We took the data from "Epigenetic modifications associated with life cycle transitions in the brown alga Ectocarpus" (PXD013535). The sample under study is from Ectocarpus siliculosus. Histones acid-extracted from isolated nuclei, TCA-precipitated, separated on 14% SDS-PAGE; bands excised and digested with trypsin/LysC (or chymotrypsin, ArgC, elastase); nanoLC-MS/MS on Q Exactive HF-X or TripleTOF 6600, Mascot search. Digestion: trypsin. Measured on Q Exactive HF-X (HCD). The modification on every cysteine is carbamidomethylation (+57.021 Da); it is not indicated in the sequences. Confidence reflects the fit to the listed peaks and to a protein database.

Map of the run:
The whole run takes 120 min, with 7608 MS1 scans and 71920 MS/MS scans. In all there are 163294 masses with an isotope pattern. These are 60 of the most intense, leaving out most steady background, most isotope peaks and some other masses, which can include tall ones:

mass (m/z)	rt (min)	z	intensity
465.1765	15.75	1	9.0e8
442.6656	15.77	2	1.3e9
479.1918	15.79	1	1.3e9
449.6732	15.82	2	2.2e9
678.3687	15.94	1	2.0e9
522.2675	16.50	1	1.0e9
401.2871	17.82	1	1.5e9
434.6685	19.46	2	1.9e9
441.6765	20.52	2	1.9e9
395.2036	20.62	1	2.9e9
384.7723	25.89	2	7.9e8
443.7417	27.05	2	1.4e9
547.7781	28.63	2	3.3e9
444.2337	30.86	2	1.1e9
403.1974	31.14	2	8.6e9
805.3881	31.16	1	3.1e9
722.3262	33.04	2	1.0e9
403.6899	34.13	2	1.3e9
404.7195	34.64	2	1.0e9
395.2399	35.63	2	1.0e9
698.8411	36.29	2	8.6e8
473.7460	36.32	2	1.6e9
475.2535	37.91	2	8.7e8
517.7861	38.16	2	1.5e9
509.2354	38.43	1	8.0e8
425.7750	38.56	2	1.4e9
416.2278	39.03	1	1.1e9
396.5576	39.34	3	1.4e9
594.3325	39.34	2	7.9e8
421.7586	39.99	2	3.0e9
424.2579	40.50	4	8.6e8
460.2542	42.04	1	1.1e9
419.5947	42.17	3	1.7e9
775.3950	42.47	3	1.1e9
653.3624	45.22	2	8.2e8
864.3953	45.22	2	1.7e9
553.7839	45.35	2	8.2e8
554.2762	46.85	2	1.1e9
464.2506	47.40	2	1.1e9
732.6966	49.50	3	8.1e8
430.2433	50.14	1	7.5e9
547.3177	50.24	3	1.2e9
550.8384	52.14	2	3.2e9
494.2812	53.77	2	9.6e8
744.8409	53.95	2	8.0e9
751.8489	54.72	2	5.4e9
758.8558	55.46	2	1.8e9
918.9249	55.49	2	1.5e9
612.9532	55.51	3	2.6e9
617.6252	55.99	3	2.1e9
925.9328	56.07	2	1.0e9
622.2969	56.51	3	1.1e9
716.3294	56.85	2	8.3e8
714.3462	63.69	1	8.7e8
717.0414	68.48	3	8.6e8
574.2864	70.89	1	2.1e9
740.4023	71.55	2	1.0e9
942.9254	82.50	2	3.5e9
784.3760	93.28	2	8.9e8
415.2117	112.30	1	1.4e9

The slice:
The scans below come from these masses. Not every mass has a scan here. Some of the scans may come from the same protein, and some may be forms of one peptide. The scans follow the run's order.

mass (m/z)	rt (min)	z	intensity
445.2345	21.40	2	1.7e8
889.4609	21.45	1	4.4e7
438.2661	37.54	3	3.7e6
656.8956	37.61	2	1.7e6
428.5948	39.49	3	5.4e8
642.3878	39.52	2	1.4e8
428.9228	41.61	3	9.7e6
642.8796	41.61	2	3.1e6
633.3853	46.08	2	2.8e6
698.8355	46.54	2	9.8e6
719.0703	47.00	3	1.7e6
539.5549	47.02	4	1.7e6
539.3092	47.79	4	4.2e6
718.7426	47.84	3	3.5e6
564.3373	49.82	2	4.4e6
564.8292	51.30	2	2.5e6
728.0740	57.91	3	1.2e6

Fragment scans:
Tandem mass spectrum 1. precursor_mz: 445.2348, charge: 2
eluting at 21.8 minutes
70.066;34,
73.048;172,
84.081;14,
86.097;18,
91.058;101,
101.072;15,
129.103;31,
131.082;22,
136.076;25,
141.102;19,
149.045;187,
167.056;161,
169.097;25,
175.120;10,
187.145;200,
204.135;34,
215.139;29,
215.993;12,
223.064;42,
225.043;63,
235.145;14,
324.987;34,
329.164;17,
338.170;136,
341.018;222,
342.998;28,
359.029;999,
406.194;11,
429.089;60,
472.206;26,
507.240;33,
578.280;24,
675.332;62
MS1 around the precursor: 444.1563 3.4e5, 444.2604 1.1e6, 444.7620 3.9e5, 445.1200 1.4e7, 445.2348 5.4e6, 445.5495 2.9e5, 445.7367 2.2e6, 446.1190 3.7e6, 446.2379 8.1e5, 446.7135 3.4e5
Assigned peaks: y2 = 204.135, y4 = 406.194, y5 = 507.240, y6 = 578.280, y7 = 675.332, y7^2+ = 338.170, b2 = 215.139, y1-H2O = 129.103, y7-H2O^2+ = 329.164, a2 = 187.145, PATSD internal = 472.206, imm. P = 70.066, imm. K-NH3 = 84.081, imm. L/I = 86.097
Peptide: TIPATSDGK
Chance of being right: 99%
Source protein: Photosystem II extrinsic protein V (psbV, D1J771)

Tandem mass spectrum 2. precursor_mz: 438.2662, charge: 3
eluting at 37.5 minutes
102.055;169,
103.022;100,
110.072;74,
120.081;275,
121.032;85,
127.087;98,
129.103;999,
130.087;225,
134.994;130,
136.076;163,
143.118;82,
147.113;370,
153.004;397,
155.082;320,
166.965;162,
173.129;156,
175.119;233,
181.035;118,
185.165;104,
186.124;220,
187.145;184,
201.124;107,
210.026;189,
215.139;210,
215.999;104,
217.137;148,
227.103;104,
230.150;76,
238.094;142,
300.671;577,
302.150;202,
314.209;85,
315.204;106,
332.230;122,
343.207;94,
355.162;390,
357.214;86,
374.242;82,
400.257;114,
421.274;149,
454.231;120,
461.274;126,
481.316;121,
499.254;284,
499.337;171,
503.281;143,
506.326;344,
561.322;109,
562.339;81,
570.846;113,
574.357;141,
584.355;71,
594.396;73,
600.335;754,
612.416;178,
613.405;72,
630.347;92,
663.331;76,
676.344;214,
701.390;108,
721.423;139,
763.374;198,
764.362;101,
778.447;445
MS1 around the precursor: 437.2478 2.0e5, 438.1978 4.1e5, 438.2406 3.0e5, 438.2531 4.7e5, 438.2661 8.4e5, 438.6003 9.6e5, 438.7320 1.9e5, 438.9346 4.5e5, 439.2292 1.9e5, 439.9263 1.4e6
Assigned peaks: y1 = 147.113, y3 = 374.242, y4 = 503.281, y5 = 600.335, y5^2+ = 300.671, y6 = 701.390, b2 = 186.124, b4 = 400.257, b6 = 612.416, y1-H2O = 129.103, y1-NH3 = 130.087, y3-NH3 = 357.214, b5-H2O = 481.316, b6-H2O = 594.396, b9-H2O^2+ = 461.274, TIV internal = 314.209, PEQ internal = 355.162, PEQV internal = 454.231, imm. E = 102.055
Peptide: GKTIVLTPEQVK
Chance of being right: 99%
Source protein: Photosystem II extrinsic protein V (psbV, D1J771)

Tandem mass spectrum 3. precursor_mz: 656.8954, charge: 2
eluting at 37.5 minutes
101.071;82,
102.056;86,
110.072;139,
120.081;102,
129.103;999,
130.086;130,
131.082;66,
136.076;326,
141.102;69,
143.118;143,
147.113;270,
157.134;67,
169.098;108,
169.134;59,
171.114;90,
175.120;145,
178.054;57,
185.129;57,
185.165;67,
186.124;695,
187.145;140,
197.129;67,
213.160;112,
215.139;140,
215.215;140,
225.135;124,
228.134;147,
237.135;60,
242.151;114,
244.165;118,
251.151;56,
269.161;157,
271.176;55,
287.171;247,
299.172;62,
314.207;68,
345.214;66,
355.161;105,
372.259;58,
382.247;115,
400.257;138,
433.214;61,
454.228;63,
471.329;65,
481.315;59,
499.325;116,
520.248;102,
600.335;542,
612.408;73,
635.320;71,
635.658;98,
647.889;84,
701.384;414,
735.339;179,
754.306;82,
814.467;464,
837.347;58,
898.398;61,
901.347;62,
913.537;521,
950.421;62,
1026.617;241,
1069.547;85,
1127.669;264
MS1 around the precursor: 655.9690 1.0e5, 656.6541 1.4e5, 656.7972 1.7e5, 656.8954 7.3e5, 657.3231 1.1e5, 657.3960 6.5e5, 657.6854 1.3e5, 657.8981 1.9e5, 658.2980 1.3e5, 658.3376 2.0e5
The same neutral mass as scan 2, in a different charge state and at about the same time. The peaks in common include scan 2's b2, b4, b6, y1, y5 and y6.
Assigned peaks: y1 = 147.113, y5 = 600.335, y6 = 701.384, y7 = 814.467, y8 = 913.537, y9 = 1026.617, y10 = 1127.669, b2 = 186.124, b3 = 287.171, b4 = 400.257, b5 = 499.325, b6 = 612.408, y1-H2O = 129.103, y1-NH3 = 130.086, b2-NH3 = 169.098, b3-H2O = 269.161, b4-H2O = 382.247, b5-H2O = 481.315, a4 = 372.259, a5 = 471.329, precursor-H2O^2+ = 647.889, IV-CO internal = 185.165, TI-CO internal = 187.145, TI-H2O internal = 197.129, IV internal = 213.160, TI internal = 215.139, QV internal = 228.134, TIV internal = 314.207, PEQ internal = 355.161, PEQV internal = 454.228, imm. Q = 101.071, imm. E = 102.056
Peptide: GKTIVLTPEQVK
Chance of being right: 99%
Source protein: Photosystem II extrinsic protein V (psbV, D1J771)

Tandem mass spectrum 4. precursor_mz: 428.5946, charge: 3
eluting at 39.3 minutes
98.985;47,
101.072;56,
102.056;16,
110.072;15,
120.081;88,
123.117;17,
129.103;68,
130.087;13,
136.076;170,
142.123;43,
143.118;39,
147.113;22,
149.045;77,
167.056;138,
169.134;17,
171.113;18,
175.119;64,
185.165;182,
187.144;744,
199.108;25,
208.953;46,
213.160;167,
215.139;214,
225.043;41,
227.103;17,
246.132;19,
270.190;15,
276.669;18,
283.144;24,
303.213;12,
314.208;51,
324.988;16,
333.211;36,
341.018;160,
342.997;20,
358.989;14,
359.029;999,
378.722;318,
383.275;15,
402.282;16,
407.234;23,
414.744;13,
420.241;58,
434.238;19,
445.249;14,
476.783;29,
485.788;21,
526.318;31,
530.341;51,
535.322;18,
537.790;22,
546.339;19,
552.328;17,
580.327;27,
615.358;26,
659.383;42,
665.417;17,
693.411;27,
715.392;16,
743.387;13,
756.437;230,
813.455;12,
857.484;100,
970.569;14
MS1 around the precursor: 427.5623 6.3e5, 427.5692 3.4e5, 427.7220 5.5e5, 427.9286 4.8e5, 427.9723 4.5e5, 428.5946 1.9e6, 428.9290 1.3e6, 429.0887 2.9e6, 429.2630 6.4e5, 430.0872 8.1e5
Assigned peaks: y1 = 175.119, y2 = 303.213, y3 = 402.282, y4 = 530.341, y5 = 659.383, y6 = 756.437, y6^2+ = 378.722, y7 = 857.484, y8 = 970.569, y8^2+ = 485.788, y9^2+ = 535.322, b2 = 215.139, b3 = 314.208, y7-H2O^2+ = 420.241, y8-H2O^2+ = 476.783, y9-H2O^2+ = 526.318, a2 = 187.144, TP-CO internal = 171.113, IV-CO internal = 185.165, TP internal = 199.108, IV internal = 213.160, PE internal = 227.103, imm. Q = 101.072, imm. E = 102.056
Peptide: TIVLTPEQVKR
Chance of being right: 99%
Source protein: Photosystem II extrinsic protein V (psbV, D1J771)

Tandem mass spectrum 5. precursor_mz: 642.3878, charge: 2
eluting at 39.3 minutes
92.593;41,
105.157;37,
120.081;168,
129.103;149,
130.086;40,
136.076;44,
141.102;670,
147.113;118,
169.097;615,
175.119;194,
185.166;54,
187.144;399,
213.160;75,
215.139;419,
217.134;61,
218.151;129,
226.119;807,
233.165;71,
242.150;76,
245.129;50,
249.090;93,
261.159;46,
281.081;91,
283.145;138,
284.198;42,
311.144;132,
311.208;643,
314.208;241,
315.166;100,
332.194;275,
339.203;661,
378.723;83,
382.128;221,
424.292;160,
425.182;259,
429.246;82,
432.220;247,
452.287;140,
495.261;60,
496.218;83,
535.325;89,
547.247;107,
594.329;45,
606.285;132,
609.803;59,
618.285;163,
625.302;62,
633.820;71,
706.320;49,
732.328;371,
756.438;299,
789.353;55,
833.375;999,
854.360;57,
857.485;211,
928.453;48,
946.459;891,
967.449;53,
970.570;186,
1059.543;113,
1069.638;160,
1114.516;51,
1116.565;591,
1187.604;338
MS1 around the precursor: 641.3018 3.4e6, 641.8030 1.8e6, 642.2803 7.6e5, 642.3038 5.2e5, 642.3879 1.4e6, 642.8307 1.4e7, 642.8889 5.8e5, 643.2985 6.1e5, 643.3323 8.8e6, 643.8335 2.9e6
Same neutral mass as scan 4, in a different charge state and at about the same time. Recurring here: that scan's b2, b3, y1, y6, y6^2+, y7, y8 and y9^2+.
Assigned peaks: y1 = 175.119, y6 = 756.438, y6^2+ = 378.723, y7 = 857.485, y7^2+ = 429.246, y8 = 970.570, y9 = 1069.638, y9^2+ = 535.325, b2 = 215.139, b3 = 314.208, a2 = 187.144
Peptide: TIVLTPEQVKR
Chance of being right: 99%
Source protein: Photosystem II extrinsic protein V (psbV, D1J771)

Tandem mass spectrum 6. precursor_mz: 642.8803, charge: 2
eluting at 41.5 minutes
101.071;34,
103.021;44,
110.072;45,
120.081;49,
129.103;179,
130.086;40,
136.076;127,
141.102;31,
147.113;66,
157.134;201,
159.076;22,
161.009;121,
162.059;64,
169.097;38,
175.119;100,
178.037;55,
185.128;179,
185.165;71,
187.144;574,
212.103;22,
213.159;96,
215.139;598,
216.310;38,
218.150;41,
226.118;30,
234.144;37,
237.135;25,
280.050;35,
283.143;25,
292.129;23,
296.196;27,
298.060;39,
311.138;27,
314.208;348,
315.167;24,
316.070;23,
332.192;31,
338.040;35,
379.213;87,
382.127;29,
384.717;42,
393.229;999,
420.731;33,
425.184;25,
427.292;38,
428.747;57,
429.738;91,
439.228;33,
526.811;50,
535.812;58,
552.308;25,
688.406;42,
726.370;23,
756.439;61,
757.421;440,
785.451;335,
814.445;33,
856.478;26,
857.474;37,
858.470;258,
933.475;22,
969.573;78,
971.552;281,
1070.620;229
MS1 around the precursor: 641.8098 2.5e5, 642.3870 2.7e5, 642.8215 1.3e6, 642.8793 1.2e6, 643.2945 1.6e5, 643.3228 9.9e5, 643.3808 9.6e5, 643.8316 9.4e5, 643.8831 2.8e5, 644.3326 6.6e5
Relative to scan 4, this peptide measures about 0.98 Da heavier. Recurring here: scan 4's b2, b3 and y1. Shifted by that mass, divided by the ion's charge: that scan's y6 to 757.421, y6^2+ to 379.213, y7 to 858.470, y8 to 971.552, y9^2+ to 535.812.
Assigned peaks: y1 = 175.119, y6 = 757.421, y6^2+ = 379.213, y7 = 858.470, y7^2+ = 429.738, y8 = 971.552, y9 = 1070.620, y9^2+ = 535.812, b2 = 215.139, b3 = 314.208, b4 = 427.292, y7-H2O^2+ = 420.731, y9-H2O^2+ = 526.811, b3-H2O = 296.196, a2 = 187.144, IV-CO internal = 185.165, IV internal = 213.159
Peptide: TIVLTPEQ(+0.98)VKR
Chance of being right: 90%
Source protein: Photosystem II extrinsic protein V (psbV, D1J771)

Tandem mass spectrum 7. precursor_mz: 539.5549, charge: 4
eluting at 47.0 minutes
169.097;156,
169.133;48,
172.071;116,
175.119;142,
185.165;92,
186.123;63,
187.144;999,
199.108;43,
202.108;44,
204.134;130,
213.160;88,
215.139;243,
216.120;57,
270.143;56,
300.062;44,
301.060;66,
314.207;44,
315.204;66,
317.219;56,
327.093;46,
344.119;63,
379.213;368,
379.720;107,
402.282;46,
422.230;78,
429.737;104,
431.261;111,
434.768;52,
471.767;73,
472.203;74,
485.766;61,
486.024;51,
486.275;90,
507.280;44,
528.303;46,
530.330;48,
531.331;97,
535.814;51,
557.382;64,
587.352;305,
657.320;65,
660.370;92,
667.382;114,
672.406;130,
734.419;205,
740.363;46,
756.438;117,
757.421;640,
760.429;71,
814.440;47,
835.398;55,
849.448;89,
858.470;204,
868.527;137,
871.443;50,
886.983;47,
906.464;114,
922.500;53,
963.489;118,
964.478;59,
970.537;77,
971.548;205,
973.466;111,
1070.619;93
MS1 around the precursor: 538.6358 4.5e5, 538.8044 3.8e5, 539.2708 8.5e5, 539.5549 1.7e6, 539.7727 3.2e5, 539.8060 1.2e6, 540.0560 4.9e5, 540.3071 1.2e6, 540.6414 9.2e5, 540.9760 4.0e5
Compared with scan 6, this peptide measures about 870.44 Da heavier. Shared peaks include scan 6's y1, y6, y6^2+, y7, y7^2+, y8, y9 and y9^2+.
Assigned peaks: y1 = 175.119, y3 = 402.282, y4 = 531.331, y5 = 660.370, y6 = 757.421, y6^2+ = 379.213, y7 = 858.470, y7^2+ = 429.737, y8 = 971.548, y8^2+ = 486.275, y9 = 1070.619, y9^2+ = 535.814, y16^2+ = 886.983, y17^2+ = 922.500, y18^4+ = 486.024, b2 = 215.139, b9 = 871.443, a2 = 187.144, PA internal = 169.097, IV-CO internal = 185.165, GK internal = 186.123, TP internal = 199.108, IV internal = 213.160, PAT internal = 270.143, TIV internal = 314.207, PATSD internal = 472.203
Peptide: TIPATSDGKTIVLTPEQ(+0.98)VKR
Chance of being right: 98%
Source protein: Photosystem II extrinsic protein V (psbV, D1J771)

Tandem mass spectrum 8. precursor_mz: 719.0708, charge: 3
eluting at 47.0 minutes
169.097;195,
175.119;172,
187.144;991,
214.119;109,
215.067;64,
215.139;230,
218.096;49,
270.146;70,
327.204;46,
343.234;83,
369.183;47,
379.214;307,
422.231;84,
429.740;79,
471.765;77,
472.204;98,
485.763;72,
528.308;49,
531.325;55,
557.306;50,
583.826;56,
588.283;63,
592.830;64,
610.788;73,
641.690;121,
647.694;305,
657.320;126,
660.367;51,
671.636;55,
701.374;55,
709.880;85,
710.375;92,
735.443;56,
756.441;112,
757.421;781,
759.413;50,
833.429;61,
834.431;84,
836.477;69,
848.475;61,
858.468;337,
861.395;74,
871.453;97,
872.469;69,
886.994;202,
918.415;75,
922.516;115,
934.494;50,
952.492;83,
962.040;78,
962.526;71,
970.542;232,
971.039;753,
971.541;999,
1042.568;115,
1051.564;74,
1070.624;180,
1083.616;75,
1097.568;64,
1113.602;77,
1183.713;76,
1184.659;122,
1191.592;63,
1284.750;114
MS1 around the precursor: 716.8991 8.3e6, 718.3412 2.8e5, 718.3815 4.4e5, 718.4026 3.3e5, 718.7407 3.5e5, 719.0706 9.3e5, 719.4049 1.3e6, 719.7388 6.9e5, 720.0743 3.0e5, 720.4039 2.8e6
The same neutral mass as scan 7, in a different charge state and at about the same time. The peaks in common include that scan's y5, y6, y6^2+, y7, y7^2+, y9, y16^2+ and y17^2+.
Assigned peaks: y1 = 175.119, y4 = 531.325, y5 = 660.367, y6 = 757.421, y6^2+ = 379.214, y7 = 858.468, y7^2+ = 429.740, y9 = 1070.624, y10 = 1183.713, y11 = 1284.750, y13^2+ = 735.443, y15^2+ = 836.477, y16^2+ = 886.994, y17^2+ = 922.516, y18^2+ = 971.039, y18^3+ = 647.694, b2 = 215.139, b9 = 871.453, b12 = 1184.659, b12^2+ = 592.830, y18-H2O^2+ = 962.040, y18-NH3^2+ = 962.526, b12-H2O^2+ = 583.826, a2 = 187.144, PA internal = 169.097, PAT internal = 270.146, KTI internal = 343.234, PATSD internal = 472.204, y18^2+ isotope = 971.541
Peptide: TIPATSDGKTIVLTPEQ(+0.98)VKR
Chance of being right: 95%
Source protein: Photosystem II extrinsic protein V (psbV, D1J771)

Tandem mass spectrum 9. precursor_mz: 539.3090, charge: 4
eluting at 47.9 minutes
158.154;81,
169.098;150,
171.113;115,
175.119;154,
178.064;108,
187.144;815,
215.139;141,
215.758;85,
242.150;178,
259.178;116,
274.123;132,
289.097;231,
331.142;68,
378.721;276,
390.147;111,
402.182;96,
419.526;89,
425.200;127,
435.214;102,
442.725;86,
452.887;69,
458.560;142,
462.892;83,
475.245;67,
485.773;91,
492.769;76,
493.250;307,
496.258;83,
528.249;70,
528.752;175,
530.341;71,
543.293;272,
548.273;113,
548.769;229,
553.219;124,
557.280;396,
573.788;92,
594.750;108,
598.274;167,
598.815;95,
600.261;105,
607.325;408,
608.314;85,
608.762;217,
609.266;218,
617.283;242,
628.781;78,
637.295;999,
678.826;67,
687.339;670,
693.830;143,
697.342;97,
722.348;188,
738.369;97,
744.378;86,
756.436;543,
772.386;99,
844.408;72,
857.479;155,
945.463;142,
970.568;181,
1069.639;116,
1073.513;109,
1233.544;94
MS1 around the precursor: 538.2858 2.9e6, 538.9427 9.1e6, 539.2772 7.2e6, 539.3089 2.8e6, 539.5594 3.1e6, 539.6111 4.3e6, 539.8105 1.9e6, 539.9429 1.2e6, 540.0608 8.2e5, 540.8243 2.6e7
Against scan 7, this peptide measures about 0.98 Da lighter. Shared peaks include scan 7's b2 and y1. Moved by the same mass, divided by the ion's charge: that scan's y4 to 530.341, y6 to 756.436, y6^2+ to 378.721, y7 to 857.479, y8 to 970.568.
Assigned peaks: y1 = 175.119, y4 = 530.341, y6 = 756.436, y6^2+ = 378.721, y7 = 857.479, y8 = 970.568, y9 = 1069.639, y18^4+ = 485.773, b2 = 215.139, b11^2+ = 543.293, a2 = 187.144
Peptide: TIPATSDGKTIVLTPEQVKR
Chance of being right: 90%
Source protein: Photosystem II extrinsic protein V (psbV, D1J771)

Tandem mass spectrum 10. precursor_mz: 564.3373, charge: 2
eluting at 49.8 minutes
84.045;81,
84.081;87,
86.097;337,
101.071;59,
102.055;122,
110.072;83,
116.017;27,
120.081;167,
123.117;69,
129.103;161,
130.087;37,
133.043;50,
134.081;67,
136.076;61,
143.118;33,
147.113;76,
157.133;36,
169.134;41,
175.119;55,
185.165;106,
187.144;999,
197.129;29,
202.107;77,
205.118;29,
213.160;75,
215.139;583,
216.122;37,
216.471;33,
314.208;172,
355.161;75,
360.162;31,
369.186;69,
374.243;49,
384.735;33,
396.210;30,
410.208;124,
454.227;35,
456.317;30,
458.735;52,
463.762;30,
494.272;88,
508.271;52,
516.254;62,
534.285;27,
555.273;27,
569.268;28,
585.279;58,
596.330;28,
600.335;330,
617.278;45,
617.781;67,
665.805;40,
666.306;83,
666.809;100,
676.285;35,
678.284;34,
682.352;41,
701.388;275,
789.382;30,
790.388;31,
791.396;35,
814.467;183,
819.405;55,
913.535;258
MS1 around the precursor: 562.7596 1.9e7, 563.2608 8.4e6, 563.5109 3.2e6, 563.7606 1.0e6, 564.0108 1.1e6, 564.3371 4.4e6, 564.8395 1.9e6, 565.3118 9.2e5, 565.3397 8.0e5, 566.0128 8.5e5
Against scan 5, the neutral mass is about 156.10 Da lighter. The peaks in common include scan 5's b2 and b3. Moved by the same mass: that scan's y6 to 600.335 (y5 here), y7 to 701.388 (y6 here), y8 to 814.467 (y7 here), y9 to 913.535 (y8 here).
Assigned peaks: y1 = 147.113, y3 = 374.243, y5 = 600.335, y6 = 701.388, y7 = 814.467, y8 = 913.535, b2 = 215.139, b3 = 314.208, y1-H2O = 129.103, y1-NH3 = 130.087, b2-H2O = 197.129, a2 = 187.144, IV-CO internal = 185.165, IV internal = 213.160, PEQ internal = 355.161, PEQV internal = 454.227, imm. E-H2O = 84.045, imm. K-NH3 = 84.081, imm. L/I = 86.097, imm. Q = 101.071, imm. E = 102.055
Peptide: TIVLTPEQVK
Chance of being right: 99%
Source protein: Photosystem II extrinsic protein V (psbV, D1J771)

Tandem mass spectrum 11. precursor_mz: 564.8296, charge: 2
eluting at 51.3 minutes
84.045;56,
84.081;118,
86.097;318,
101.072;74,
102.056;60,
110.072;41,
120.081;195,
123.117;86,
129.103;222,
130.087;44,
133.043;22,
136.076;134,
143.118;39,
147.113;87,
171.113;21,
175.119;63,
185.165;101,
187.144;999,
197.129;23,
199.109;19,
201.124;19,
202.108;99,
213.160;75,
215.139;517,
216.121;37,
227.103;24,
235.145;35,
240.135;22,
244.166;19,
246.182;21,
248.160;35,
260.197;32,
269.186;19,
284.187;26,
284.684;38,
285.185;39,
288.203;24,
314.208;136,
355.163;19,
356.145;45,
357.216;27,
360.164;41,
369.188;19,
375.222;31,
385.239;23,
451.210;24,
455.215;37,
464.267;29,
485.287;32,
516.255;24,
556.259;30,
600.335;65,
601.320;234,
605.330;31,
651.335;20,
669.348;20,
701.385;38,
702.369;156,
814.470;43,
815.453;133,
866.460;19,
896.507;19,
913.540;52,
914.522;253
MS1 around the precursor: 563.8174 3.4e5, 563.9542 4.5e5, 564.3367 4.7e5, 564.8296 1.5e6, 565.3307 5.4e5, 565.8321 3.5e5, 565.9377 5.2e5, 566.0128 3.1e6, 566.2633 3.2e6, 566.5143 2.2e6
Against scan 10, the neutral mass is about 0.98 Da heavier. Shared peaks include that scan's b2, b3 and y1. Shifted by that mass: that scan's y3 to 375.222, y5 to 601.320, y6 to 702.369, y7 to 815.453, y8 to 914.522.
Assigned peaks: y1 = 147.113, y2 = 246.182, y3 = 375.222, y5 = 601.320, y6 = 702.369, y7 = 815.453, y8 = 914.522, b2 = 215.139, b3 = 314.208, y1-H2O = 129.103, y1-NH3 = 130.087, y3-H2O = 357.216, y8-H2O = 896.507, b2-H2O = 197.129, b8-NH3 = 866.460, a2 = 187.144, TP-CO internal = 171.113, IV-CO internal = 185.165, TP internal = 199.109, IV internal = 213.160, PE internal = 227.103, PEQ(+0.98) internal = 356.145, PEQ(+0.98)V internal = 455.215, imm. E-H2O = 84.045, imm. K-NH3 = 84.081, imm. L/I = 86.097, imm. E = 102.056
Peptide: TIVLTPEQ(+0.98)VK
Chance of being right: 98%
Source protein: Photosystem II extrinsic protein V (psbV, D1J771)

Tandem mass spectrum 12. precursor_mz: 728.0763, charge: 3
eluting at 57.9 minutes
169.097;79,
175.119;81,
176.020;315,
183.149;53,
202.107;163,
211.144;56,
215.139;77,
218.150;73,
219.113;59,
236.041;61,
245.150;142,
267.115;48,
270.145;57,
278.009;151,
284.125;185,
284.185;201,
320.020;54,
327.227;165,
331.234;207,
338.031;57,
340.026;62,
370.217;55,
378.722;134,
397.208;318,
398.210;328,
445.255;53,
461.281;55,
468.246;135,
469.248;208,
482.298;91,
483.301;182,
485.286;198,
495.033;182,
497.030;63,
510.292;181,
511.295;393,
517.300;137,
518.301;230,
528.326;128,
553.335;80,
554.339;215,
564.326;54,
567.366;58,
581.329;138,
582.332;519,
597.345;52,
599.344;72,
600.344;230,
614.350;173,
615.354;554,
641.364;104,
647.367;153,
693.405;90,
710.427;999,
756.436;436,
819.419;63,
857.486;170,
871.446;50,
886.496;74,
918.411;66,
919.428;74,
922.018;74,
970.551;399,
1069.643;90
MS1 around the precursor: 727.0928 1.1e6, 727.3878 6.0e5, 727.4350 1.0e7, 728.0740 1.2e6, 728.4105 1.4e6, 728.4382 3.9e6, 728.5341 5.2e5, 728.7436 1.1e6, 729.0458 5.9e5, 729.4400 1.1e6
Assigned peaks: y1 = 175.119, y6 = 756.436, y6^2+ = 378.722, y7 = 857.486, y9 = 1069.643, y16^2+ = 886.496, y17^2+ = 922.018, y18^3+ = 647.367, a2 = 215.139
Peptide: (+27.99)-TIPATSDGKTIVLTPEQVKR
Chance of being right: 40%
Source protein: Photosystem II extrinsic protein V (psbV, D1J771), if the peptide is right

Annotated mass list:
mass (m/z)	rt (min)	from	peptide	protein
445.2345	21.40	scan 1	TIPATSDGK	psbV
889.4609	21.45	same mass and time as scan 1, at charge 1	TIPATSDGK	psbV
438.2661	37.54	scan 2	GKTIVLTPEQVK	psbV
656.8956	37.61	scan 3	GKTIVLTPEQVK	psbV
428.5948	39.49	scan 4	TIVLTPEQVKR	psbV
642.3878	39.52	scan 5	TIVLTPEQVKR	psbV
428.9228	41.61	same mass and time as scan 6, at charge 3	TIVLTPEQ(+0.98)VKR	psbV
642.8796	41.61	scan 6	TIVLTPEQ(+0.98)VKR	psbV
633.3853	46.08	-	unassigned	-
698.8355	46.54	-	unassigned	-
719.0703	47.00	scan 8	TIPATSDGKTIVLTPEQ(+0.98)VKR	psbV
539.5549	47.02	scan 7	TIPATSDGKTIVLTPEQ(+0.98)VKR	psbV
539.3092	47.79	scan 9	TIPATSDGKTIVLTPEQVKR	psbV
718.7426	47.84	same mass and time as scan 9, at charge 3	TIPATSDGKTIVLTPEQVKR	psbV
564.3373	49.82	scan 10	TIVLTPEQVK	psbV
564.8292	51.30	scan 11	TIVLTPEQ(+0.98)VK	psbV
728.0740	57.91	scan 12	(+27.99)-TIPATSDGKTIVLTPEQVKR (only a guess)	psbV, if the peptide is right

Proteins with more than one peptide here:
- Scans 1, 2, 3, 4, 5, 6, 7, 8, 9, 10 and 11: 5 peptides of Photosystem II extrinsic protein V (psbV, D1J771). These scans cover residues 33-52 of its 161 residues. Scan 12 may belong here too.